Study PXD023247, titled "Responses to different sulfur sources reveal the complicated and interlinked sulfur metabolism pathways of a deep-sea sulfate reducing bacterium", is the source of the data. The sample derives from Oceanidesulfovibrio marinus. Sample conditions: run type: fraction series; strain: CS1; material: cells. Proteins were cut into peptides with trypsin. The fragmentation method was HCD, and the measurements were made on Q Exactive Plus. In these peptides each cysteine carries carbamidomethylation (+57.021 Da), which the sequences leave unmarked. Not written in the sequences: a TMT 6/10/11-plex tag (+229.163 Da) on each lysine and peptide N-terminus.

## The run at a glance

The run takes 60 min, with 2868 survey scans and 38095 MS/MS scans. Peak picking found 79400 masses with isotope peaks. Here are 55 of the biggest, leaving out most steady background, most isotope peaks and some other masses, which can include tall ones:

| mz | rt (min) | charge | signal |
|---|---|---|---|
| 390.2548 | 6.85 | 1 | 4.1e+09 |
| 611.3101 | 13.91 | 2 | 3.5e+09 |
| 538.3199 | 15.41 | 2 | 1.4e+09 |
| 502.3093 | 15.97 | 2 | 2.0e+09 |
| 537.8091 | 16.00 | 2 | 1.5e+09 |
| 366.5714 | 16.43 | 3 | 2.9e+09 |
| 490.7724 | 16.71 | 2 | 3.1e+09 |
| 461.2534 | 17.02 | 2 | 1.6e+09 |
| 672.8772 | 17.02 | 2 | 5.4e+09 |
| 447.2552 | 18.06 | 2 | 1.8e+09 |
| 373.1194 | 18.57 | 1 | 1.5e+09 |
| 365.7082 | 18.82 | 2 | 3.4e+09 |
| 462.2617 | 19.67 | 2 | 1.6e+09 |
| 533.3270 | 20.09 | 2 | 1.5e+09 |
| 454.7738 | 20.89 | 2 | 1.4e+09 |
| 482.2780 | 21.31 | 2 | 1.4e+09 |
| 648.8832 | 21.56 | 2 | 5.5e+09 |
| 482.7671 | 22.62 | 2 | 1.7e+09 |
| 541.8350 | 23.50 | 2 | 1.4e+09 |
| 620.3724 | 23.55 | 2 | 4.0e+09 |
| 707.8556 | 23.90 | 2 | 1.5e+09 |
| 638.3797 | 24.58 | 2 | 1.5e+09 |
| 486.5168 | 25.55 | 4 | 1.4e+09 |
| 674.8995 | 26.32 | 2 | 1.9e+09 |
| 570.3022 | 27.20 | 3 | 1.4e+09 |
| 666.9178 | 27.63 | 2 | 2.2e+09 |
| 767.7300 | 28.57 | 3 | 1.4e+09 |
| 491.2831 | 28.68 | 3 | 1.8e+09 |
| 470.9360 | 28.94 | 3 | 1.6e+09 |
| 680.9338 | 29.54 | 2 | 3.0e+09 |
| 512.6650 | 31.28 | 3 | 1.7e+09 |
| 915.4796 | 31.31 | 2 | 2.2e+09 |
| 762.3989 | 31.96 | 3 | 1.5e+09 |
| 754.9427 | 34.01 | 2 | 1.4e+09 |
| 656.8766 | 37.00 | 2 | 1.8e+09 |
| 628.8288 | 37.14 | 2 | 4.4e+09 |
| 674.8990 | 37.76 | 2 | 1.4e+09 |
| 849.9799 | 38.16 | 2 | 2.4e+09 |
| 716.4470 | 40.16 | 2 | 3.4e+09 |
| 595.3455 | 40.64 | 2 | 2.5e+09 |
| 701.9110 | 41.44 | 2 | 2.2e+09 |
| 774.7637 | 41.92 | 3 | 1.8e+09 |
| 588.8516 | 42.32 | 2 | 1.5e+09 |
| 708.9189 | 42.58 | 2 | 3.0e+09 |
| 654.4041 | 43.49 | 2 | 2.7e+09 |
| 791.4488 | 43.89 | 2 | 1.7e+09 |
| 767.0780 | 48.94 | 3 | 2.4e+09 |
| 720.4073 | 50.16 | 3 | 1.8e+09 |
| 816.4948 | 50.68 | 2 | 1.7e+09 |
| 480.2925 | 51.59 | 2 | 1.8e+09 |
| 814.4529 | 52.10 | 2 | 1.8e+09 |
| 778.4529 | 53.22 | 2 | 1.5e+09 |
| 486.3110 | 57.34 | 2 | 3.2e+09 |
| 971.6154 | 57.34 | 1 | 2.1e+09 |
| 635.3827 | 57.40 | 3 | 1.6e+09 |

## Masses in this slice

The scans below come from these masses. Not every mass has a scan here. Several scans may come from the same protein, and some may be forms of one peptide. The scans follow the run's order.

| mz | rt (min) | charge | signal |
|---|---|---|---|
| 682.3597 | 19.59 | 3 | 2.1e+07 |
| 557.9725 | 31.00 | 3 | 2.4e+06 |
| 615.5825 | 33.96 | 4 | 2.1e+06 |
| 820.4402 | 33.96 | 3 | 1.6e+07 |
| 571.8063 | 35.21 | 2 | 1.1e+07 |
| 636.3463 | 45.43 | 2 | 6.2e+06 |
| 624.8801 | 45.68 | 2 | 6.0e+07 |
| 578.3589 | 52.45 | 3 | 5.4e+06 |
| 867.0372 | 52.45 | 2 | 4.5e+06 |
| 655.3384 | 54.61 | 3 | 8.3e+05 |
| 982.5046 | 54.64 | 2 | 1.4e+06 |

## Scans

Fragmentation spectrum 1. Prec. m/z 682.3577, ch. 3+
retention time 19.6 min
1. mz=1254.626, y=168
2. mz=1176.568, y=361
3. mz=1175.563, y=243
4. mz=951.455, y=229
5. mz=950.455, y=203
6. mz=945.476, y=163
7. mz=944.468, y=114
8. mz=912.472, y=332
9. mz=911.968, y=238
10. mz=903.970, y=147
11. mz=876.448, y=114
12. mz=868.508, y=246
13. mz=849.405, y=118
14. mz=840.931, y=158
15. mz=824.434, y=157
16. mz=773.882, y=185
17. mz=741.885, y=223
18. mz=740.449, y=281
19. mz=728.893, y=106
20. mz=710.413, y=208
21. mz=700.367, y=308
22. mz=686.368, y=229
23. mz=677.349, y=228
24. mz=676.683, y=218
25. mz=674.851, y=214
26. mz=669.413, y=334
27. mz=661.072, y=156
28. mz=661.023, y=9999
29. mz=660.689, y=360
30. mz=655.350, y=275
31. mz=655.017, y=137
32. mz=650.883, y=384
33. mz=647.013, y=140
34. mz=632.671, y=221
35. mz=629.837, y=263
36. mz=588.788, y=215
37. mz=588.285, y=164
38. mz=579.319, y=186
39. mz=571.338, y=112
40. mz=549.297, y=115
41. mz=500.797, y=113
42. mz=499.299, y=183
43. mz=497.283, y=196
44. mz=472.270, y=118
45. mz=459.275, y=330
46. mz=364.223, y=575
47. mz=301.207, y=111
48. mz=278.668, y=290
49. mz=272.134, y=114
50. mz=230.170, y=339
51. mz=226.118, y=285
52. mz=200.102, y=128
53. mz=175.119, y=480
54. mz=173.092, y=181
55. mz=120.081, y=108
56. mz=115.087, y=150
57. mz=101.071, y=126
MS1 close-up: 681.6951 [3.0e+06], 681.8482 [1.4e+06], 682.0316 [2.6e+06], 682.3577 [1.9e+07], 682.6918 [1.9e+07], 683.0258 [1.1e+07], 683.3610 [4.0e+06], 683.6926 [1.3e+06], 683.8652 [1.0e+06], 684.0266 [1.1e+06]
ID: AGGGVRPGFEGGQM[Oxidation]PLNR
Chance of being right: 90%
Explained peaks: 101.07 Imm-Q | 120.08 Imm-F | 175.12 y1+ | 230.17 tag ion | 272.13 y2-NH3+ | 301.21 b1+ | 364.22 b6++ | 472.27 b4+ | 499.30 y4+ | 571.34 b5+ | 579.32 b10++ | 661.02 parent-CH4SO+++ | 676.68 parent-NH3+++ | 700.37 b13++ | 710.41 b6-NH3+ | 773.88 b14++ | 824.43 y8-CH4SO+ | 1254.63 b12-NH3+
Probably mixed in: TAGPLAQPQTGNEATTTR, charge 3, m/z 681.70; its peaks: 459.28 b3+ | 549.30 y5+ | 669.41 b5+ | 740.45 b6+ | 849.41 y8+ | 868.51 b7+ | 950.46 y9+ | 1175.56 y11+

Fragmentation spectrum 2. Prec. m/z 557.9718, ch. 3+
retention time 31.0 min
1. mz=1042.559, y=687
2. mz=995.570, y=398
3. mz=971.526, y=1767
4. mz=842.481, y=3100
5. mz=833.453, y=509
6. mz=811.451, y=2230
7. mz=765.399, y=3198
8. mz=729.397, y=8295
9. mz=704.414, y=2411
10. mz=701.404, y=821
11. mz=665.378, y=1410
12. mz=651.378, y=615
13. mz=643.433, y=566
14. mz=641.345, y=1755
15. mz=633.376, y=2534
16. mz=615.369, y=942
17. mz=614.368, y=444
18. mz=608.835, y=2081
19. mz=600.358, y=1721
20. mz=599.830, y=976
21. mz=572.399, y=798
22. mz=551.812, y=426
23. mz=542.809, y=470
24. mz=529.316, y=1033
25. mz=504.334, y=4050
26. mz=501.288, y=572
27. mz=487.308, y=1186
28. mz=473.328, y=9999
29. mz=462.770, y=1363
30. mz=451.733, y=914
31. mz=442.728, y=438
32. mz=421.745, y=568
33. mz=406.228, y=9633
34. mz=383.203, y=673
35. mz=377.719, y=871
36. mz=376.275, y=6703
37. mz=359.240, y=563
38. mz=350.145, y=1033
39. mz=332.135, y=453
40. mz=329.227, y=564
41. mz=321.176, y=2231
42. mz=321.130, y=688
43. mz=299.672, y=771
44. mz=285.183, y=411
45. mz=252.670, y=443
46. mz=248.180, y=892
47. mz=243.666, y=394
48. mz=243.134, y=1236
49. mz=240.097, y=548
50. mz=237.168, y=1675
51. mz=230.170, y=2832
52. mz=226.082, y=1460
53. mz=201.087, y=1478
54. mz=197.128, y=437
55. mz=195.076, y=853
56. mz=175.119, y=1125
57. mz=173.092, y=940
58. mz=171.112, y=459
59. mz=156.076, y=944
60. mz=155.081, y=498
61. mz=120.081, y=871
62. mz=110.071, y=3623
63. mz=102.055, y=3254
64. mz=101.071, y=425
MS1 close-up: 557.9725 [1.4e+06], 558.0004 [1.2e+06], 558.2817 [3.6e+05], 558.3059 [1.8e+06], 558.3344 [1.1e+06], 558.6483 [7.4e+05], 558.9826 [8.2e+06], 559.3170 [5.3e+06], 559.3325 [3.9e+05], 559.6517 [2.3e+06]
ID: no confident match

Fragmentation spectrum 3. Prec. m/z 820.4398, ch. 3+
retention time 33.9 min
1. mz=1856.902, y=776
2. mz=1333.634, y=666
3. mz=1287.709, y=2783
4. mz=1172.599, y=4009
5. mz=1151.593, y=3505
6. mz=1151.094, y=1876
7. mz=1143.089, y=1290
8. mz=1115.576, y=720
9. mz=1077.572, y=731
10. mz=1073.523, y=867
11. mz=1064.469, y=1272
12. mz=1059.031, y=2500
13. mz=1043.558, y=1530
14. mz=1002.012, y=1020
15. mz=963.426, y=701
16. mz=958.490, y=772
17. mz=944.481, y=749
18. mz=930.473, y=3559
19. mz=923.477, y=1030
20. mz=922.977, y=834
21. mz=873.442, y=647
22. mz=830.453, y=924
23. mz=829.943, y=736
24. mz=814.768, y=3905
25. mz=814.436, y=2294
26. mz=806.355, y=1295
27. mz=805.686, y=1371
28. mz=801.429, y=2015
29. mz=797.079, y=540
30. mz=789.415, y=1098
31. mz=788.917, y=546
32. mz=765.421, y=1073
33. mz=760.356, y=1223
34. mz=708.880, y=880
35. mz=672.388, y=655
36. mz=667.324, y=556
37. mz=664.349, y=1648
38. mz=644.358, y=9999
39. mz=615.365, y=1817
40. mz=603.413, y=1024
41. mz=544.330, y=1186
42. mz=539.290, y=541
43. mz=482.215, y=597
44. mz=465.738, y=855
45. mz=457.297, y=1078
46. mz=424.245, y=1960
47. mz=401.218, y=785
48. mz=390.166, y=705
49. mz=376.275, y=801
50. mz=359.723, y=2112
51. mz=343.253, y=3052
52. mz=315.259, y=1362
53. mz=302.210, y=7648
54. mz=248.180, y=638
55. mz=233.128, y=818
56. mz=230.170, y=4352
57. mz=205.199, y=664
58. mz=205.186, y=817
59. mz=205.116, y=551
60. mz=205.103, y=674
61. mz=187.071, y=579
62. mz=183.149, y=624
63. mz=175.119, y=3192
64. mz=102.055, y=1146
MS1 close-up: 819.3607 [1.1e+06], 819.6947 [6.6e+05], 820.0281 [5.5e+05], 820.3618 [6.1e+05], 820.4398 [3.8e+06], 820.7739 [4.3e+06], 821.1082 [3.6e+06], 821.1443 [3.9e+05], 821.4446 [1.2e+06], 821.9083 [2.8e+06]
ID: INSAGEELEPLTEEDAKR
Chance of being right: 99%
Explained peaks: 102.06 Imm-E | 175.12 y1+ | 187.07 int GE | 230.17 tag ion | 302.21 y3++ | 315.26 a1+ | 343.25 b1+ | 359.72 y4++ | 424.25 y5++ | 457.30 b2+ | 539.29 y7++ | 544.33 b3+ | 603.41 y3+ | 615.37 b4+ | 644.36 y9++ | 672.39 b5+ | 708.88 y10++ | 765.42 y11++ | 801.43 b6+ | 814.44 parent-H2O+++ | 814.77 parent-NH3+++ | 829.94 y12++ | 830.45 y5-NH3+ | 922.98 y14++ | 923.48 y14++ isotope | 930.47 b7+ | 958.49 y15++ | 1002.01 y16++ | 1043.56 b8+ | 1059.03 y17++ | 1077.57 y7+ | 1143.09 b17++ | 1172.60 b9+ | 1287.71 y9+ | 1856.90 b15+

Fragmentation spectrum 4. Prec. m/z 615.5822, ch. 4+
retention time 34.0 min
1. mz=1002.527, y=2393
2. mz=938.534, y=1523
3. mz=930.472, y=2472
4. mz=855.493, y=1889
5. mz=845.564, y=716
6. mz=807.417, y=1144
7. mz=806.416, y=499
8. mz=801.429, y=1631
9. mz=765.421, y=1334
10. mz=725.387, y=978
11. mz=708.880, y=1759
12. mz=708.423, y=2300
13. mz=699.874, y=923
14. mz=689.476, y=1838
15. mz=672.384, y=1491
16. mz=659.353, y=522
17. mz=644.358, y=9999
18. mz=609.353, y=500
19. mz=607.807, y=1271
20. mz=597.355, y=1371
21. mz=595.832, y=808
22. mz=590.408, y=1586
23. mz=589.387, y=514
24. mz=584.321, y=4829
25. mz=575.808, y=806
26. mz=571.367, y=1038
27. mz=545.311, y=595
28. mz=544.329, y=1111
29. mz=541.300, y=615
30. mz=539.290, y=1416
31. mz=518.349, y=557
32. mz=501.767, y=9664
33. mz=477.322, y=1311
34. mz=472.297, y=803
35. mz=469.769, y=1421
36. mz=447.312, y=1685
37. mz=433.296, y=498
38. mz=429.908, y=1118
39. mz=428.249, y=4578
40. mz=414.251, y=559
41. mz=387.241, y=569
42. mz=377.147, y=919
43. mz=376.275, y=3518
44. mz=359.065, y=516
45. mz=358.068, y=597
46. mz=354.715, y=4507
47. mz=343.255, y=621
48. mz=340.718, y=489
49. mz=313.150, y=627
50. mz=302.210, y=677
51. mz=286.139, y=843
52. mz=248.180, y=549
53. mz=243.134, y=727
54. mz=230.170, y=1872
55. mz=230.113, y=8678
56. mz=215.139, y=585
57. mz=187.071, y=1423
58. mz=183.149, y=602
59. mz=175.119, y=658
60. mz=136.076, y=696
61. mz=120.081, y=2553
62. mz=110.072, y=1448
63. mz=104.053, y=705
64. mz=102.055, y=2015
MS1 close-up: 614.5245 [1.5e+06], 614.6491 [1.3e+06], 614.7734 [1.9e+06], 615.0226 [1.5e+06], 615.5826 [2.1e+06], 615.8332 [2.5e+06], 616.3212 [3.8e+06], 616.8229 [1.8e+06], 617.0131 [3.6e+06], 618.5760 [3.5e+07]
The same neutral mass as scan 3, at another charge and at about the same time. Recurring here: scan 3's b6+, b7+, y1+, y3++, y7++, y9++, y10++ and y11++.
ID: INSAGEELEPLTEEDAKR
Chance of being right: 99%
Explained peaks: 102.06 Imm-E | 175.12 y1+ | 230.17 tag ion | 302.21 y3++ | 343.26 b1+ | 429.91 y9+++ | 539.29 y7++ | 544.33 b3+ | 595.83 y8++ | 597.36 b4-H2O+ | 644.36 y9++ | 672.38 b5+ | 699.87 y10-H2O++ | 708.88 y10++ | 765.42 y11++ | 801.43 b6+ | 930.47 b7+

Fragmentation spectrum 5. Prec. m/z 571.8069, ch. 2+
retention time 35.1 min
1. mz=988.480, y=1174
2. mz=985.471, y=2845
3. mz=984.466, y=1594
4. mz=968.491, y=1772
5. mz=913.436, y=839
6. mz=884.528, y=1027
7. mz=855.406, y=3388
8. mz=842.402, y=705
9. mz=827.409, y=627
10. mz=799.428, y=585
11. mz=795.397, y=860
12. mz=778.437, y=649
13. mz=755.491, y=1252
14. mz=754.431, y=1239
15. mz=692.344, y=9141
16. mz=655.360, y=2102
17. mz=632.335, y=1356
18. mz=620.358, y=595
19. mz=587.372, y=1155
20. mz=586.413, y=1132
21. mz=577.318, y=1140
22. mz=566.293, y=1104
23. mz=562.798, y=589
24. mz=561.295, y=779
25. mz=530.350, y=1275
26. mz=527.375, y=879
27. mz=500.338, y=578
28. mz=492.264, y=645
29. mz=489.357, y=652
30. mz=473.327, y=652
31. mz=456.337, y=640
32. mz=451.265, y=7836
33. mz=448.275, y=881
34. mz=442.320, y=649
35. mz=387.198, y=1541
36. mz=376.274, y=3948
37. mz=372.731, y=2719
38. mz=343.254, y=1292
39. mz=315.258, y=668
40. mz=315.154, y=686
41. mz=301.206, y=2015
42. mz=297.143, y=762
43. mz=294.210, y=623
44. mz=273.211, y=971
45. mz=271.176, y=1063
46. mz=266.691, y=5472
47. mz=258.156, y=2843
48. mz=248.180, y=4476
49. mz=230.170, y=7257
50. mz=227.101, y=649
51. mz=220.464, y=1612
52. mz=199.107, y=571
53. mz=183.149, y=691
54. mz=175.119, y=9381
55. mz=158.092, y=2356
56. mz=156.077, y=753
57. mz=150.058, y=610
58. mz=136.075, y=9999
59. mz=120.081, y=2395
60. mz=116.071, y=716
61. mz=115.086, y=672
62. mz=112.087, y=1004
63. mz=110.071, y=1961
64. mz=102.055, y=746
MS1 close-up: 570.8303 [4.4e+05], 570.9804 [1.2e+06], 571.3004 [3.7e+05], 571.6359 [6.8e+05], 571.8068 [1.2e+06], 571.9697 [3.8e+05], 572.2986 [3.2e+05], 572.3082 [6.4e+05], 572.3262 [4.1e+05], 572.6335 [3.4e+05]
ID: AFEDYLR
Chance of being right: 99%
Explained peaks: 102.06 Imm-E | 112.09 Imm-R-NH3 | 120.08 Imm-F | 136.08 Imm-Y | 158.09 y1-NH3+ | 175.12 y1+ | 230.17 tag ion | 271.18 y2-NH3+ | 273.21 a1+ | 301.21 b1+ | 448.28 b2+ | 451.27 y3+ | 562.80 parent-H2O++ | 566.29 y4+ | 577.32 b3+ | 692.34 b4+ | 827.41 a5+ | 842.40 y6+ | 855.41 b5+ | 968.49 b6+

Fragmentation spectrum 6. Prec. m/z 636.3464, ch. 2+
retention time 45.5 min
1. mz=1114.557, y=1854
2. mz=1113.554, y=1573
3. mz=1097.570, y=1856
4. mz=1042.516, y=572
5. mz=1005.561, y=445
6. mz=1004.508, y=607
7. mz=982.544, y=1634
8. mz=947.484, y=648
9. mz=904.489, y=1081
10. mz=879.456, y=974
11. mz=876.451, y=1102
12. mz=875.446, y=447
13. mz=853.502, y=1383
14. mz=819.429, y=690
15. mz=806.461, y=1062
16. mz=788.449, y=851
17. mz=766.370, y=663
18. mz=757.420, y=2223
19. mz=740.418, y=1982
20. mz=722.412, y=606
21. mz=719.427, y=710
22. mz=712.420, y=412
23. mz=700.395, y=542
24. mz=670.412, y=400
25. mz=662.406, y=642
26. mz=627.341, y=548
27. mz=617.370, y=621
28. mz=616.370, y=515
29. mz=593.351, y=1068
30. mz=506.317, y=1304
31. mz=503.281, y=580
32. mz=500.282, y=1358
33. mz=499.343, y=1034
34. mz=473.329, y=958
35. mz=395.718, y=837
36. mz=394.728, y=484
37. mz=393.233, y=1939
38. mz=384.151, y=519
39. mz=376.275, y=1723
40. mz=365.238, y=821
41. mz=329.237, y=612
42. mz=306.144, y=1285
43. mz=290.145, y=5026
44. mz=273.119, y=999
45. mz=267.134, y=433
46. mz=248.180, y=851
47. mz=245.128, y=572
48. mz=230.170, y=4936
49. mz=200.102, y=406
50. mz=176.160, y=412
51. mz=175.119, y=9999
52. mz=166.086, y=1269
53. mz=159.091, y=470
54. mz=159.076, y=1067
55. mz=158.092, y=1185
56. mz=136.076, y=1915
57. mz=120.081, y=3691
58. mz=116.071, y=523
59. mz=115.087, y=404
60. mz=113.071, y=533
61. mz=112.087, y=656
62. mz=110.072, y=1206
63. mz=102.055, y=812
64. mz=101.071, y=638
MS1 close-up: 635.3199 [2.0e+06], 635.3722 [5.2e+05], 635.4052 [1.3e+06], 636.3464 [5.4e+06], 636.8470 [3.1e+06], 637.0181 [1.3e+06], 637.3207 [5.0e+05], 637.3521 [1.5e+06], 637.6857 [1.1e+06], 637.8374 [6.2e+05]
ID: YLSFLEDR
Chance of being right: 99%
Explained peaks: 102.06 Imm-E | 112.09 Imm-R-NH3 | 120.08 Imm-F | 136.08 Imm-Y | 158.09 y1-NH3+ | 175.12 y1+ | 230.17 tag ion | 273.12 y2-NH3+ | 290.15 y2+ | 365.24 a1+ | 393.23 b1+ | 506.32 b2+ | 593.35 b3+ | 627.34 parent-H2O++ | 712.42 a4+ | 722.41 b4-H2O+ | 740.42 b4+ | 766.37 y6+ | 853.50 b5+ | 879.46 y7+ | 982.54 b6+ | 1097.57 b7+

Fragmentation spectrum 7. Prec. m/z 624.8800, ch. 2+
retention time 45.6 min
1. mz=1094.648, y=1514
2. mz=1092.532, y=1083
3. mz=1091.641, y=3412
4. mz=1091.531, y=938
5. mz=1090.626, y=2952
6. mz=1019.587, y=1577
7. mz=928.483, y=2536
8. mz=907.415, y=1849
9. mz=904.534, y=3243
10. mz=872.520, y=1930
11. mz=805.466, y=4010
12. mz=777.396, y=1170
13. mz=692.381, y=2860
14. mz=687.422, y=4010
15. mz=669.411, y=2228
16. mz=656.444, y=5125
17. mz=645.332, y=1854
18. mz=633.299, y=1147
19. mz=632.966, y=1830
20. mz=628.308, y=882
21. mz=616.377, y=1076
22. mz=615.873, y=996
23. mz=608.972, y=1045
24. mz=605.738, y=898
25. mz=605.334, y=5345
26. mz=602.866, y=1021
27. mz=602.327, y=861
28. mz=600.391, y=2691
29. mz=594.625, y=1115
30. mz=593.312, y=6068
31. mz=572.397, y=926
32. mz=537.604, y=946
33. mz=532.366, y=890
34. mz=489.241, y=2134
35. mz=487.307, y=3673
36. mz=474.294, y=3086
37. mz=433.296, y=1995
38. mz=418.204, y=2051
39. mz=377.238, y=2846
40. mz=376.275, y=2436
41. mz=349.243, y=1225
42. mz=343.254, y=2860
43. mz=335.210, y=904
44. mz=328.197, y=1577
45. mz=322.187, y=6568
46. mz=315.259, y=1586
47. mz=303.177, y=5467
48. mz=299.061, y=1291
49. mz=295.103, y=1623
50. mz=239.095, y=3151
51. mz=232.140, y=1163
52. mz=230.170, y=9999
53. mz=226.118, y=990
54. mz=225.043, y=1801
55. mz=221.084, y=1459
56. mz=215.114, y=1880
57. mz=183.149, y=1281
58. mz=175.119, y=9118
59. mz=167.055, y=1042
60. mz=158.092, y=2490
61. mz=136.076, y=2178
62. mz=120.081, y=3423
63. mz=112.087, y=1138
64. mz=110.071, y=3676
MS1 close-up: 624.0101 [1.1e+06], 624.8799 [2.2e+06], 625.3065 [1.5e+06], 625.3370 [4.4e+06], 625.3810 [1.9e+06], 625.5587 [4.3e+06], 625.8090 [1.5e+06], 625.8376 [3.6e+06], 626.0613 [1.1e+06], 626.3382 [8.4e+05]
ID: FTDVIVIGR
Chance of being right: 99%
Explained peaks: 112.09 Imm-R-NH3 | 120.08 Imm-F | 158.09 y1-NH3+ | 175.12 y1+ | 215.11 y2-NH3+ | 230.17 tag ion | 232.14 y2+ | 328.20 y3-NH3+ | 349.24 a1+ | 377.24 b1+ | 593.31 b3+ | 615.87 parent-H2O++ | 616.38 parent-H2O++ isotope | 656.44 y6+ | 692.38 b4+ | 805.47 b5+ | 872.52 y8+ | 904.53 b6+
Probably mixed in: LMMPPEFR, charge 2, m/z 625.34; its peaks: 322.19 y2+ | 474.29 b2+ | 605.33 b3+ | 645.33 y5+ | 907.42 y7+ | 928.48 b6+

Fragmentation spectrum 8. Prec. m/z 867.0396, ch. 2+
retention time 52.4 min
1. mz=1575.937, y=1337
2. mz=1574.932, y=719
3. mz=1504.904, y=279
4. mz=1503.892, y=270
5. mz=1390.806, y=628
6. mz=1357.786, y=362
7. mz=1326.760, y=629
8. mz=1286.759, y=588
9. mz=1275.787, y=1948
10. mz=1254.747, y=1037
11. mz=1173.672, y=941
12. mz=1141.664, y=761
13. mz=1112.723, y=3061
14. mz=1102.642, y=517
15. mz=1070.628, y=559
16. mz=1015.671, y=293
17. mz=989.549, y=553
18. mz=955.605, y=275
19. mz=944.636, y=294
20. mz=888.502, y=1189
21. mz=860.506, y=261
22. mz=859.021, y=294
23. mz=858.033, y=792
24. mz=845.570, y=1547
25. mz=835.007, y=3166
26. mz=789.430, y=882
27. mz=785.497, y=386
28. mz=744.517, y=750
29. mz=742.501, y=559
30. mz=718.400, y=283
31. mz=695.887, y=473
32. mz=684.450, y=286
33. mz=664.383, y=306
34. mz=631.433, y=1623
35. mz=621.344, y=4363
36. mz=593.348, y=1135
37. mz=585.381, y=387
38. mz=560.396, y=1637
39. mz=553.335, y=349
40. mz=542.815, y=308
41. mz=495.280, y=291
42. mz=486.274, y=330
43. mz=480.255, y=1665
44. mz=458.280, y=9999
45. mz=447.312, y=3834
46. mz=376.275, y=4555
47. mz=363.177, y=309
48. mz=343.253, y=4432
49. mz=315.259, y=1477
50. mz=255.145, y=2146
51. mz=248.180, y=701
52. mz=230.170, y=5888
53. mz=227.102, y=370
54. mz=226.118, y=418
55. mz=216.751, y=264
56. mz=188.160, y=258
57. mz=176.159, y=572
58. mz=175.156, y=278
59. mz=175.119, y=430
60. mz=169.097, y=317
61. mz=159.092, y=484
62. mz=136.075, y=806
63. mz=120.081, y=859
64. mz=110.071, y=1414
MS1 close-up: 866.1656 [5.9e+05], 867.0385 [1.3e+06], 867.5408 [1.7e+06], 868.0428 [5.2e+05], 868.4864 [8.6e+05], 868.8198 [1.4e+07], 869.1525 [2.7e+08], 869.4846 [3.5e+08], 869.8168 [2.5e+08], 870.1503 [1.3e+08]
ID: LDYPAVTLAIAK
Chance of being right: 99%
Explained peaks: 136.08 Imm-Y | 169.10 int PA | 230.17 tag ion | 315.26 a1+ | 343.25 b1+ | 376.28 y1+ | 447.31 y2+ | 458.28 b2+ | 553.34 int PAVTLA | 560.40 y3+ | 593.35 a3+ | 621.34 b3+ | 631.43 y4+ | 718.40 b4+ | 744.52 y5+ | 789.43 b5+ | 845.57 y6+ | 858.03 parent-H2O++ | 860.51 a6+ | 888.50 b6+ | 944.64 y7+ | 989.55 b7+ | 1015.67 y8+ | 1102.64 b8+ | 1112.72 y9+ | 1173.67 b9+ | 1275.79 y10+ | 1286.76 b10+ | 1357.79 b11+ | 1390.81 y11+

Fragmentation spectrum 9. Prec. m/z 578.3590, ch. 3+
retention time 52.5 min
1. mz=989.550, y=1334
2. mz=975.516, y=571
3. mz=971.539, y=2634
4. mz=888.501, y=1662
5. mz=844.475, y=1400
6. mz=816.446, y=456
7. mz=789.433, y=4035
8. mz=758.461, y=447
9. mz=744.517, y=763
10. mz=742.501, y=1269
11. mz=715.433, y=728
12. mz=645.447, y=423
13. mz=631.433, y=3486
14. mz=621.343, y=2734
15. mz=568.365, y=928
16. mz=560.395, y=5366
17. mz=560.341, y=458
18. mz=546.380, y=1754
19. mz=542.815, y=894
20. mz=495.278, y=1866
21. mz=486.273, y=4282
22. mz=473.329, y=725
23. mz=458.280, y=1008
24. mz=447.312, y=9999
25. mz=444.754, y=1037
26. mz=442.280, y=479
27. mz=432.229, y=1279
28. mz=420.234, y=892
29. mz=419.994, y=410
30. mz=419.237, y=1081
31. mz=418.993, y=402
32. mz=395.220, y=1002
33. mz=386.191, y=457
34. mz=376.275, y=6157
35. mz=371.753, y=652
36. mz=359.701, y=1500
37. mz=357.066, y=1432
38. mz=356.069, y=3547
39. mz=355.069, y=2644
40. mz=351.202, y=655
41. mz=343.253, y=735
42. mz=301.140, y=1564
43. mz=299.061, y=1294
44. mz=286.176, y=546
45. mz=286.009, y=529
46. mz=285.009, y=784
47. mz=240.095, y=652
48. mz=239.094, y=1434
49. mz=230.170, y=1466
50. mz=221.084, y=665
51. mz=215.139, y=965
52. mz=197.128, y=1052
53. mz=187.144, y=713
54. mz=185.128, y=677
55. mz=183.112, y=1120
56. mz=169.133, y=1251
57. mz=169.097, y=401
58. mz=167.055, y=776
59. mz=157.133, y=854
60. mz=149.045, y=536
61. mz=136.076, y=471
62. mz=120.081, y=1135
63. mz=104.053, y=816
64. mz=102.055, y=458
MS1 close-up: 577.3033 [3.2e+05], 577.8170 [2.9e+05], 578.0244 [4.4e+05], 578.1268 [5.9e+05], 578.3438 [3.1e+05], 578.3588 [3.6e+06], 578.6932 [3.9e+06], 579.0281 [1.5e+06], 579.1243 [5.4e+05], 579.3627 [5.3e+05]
Same neutral mass as scan 8, in a different charge state and at about the same time. Recurring here: scan 8's b5+, b6+, b7+, y1+, y2+, y3+, y4+ and y5+.
ID: LDYPAVTLAIAK
Chance of being right: 99%
Explained peaks: 136.08 Imm-Y | 157.13 int LA-CO | 169.10 int PA | 185.13 int LA | 187.14 int TL-CO | 197.13 int TL-H2O | 215.14 int TL | 230.17 tag ion | 286.18 int TLA | 343.25 b1+ | 376.28 y1+ | 447.31 y2+ | 458.28 b2+ | 560.40 y3+ | 621.34 b3+ | 631.43 y4+ | 744.52 y5+ | 789.43 b5+ | 888.50 b6+ | 971.54 b7-H2O+ | 989.55 b7+

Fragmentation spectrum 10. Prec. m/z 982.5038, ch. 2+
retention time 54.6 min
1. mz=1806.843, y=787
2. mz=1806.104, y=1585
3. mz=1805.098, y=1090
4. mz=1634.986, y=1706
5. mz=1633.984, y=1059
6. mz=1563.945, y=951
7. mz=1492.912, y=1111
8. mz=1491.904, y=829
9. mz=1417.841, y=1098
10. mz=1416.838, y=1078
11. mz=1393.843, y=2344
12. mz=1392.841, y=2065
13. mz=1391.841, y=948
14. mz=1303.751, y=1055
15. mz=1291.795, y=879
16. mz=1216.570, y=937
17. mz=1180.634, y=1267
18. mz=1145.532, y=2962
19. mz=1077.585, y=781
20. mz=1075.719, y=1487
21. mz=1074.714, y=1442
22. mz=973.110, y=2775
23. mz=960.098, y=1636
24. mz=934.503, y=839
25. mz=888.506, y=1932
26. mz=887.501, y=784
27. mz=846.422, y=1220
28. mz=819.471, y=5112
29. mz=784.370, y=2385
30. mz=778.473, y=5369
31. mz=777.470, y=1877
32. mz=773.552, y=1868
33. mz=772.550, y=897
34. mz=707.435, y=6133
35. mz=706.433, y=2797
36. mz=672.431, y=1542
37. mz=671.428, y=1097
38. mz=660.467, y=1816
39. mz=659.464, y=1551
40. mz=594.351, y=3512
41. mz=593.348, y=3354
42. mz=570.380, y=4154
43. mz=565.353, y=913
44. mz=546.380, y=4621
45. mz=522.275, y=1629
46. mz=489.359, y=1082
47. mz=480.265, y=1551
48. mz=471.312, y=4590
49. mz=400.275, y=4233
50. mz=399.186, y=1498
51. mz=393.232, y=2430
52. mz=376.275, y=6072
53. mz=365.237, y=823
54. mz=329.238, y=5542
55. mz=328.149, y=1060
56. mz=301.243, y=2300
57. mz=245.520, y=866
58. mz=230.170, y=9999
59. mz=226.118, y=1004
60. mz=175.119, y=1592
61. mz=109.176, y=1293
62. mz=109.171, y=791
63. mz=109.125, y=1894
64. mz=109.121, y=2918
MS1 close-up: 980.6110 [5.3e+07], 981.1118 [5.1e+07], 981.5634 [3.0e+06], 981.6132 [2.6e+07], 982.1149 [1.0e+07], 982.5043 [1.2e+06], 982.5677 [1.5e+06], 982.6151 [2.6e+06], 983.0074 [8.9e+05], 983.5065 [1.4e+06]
ID: YEFDFVDAPLVTYR
Chance of being right: 90%
Explained peaks: 175.12 y1+ | 230.17 tag ion | 365.24 a1+ | 393.23 b1+ | 522.28 b2+ | 784.37 b4+ | 819.47 y7+ | 934.50 y8+ | 1145.53 b7+ | 1180.63 y10+ | 1216.57 b8+

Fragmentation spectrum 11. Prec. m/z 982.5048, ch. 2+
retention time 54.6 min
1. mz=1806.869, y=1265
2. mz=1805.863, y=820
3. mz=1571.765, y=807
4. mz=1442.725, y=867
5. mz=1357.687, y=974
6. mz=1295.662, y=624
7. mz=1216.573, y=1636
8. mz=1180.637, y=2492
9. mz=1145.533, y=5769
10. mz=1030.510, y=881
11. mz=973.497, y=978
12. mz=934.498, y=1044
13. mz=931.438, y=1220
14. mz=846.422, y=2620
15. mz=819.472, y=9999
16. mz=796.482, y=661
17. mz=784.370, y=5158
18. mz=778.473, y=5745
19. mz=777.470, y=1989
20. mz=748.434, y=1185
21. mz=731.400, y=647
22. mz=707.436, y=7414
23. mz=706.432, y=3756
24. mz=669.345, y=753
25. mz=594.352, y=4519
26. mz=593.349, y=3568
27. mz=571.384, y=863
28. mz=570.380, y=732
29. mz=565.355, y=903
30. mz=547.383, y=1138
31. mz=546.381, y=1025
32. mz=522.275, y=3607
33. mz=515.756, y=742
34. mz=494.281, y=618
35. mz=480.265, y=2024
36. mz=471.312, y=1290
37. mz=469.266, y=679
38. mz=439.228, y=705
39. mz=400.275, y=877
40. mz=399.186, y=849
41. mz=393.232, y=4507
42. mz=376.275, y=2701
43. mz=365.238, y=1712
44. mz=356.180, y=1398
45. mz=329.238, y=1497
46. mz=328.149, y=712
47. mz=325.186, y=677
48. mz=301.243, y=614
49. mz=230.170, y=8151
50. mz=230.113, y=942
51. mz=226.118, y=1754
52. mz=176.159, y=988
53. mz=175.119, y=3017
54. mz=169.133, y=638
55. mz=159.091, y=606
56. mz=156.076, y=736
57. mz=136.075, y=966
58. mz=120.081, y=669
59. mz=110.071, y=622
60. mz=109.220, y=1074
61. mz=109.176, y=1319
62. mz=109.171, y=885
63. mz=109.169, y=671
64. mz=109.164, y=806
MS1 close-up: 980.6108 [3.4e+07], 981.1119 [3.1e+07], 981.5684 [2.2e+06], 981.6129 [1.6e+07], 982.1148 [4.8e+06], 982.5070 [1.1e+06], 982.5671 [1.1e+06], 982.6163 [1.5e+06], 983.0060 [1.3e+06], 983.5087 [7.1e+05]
The same precursor as scan 10 and at about the same time. Shared peaks include scan 10's b2+, b4+, b7+, b8+, y1+, y7+, y8+ and y10+.
ID: YEFDFVDAPLVTYR
Chance of being right: 99%
Explained peaks: 120.08 Imm-F | 136.08 Imm-Y | 175.12 y1+ | 230.17 tag ion | 365.24 a1+ | 393.23 b1+ | 439.23 y3+ | 494.28 a2+ | 522.28 b2+ | 669.35 b3+ | 731.40 y6-NH3+ | 748.43 y6+ | 784.37 b4+ | 819.47 y7+ | 931.44 b5+ | 934.50 y8+ | 973.50 parent-H2O++ | 1030.51 b6+ | 1145.53 b7+ | 1180.64 y10+ | 1216.57 b8+ | 1295.66 y11+ | 1442.73 y12+ | 1571.77 y13+

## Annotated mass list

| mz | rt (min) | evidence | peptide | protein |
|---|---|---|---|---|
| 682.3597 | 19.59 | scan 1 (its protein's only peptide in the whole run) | AGGGVRPGFEGGQM[Oxidation]PLNR | rplO (rests on one peptide) |
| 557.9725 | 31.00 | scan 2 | not assigned | - |
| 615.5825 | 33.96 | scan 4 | INSAGEELEPLTEEDAKR | Hydantoinase/oxoprolinase family protein (A0ABX6NHG3) |
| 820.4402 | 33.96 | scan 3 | INSAGEELEPLTEEDAKR | Hydantoinase/oxoprolinase family protein (A0ABX6NHG3) |
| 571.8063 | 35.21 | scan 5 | AFEDYLR | Efflux RND transporter permease subunit (A0ABX6NHL8) |
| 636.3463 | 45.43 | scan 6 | YLSFLEDR | Hydantoinase/oxoprolinase family protein (A0ABX6NHG3) |
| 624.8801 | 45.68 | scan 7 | FTDVIVIGR | Hydantoinase/oxoprolinase family protein (A0ABX6NHG3) |
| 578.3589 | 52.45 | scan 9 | LDYPAVTLAIAK | Efflux RND transporter permease subunit (A0ABX6NHL8) |
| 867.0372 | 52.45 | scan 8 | LDYPAVTLAIAK | Efflux RND transporter permease subunit (A0ABX6NHL8) |
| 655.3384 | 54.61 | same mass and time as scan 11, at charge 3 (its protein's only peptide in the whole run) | YEFDFVDAPLVTYR | Glycosyltransferase (A0ABX6NBH9) (rests on one peptide) |
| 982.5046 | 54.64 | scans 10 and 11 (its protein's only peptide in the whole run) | YEFDFVDAPLVTYR | Glycosyltransferase (A0ABX6NBH9) (rests on one peptide) |

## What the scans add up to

- Scans 3, 4, 6 and 7: 3 peptides of Hydantoinase/oxoprolinase family protein (E8L03_14585, A0ABX6NHG3). These scans cover residues 81-89, 119-136 and 209-216 of its 663 residues.
- Scans 5, 8 and 9: 2 peptides of Efflux RND transporter permease subunit (E8L03_12225, A0ABX6NHL8). These scans cover residues 312-323 and 627-633 of its 1090 residues.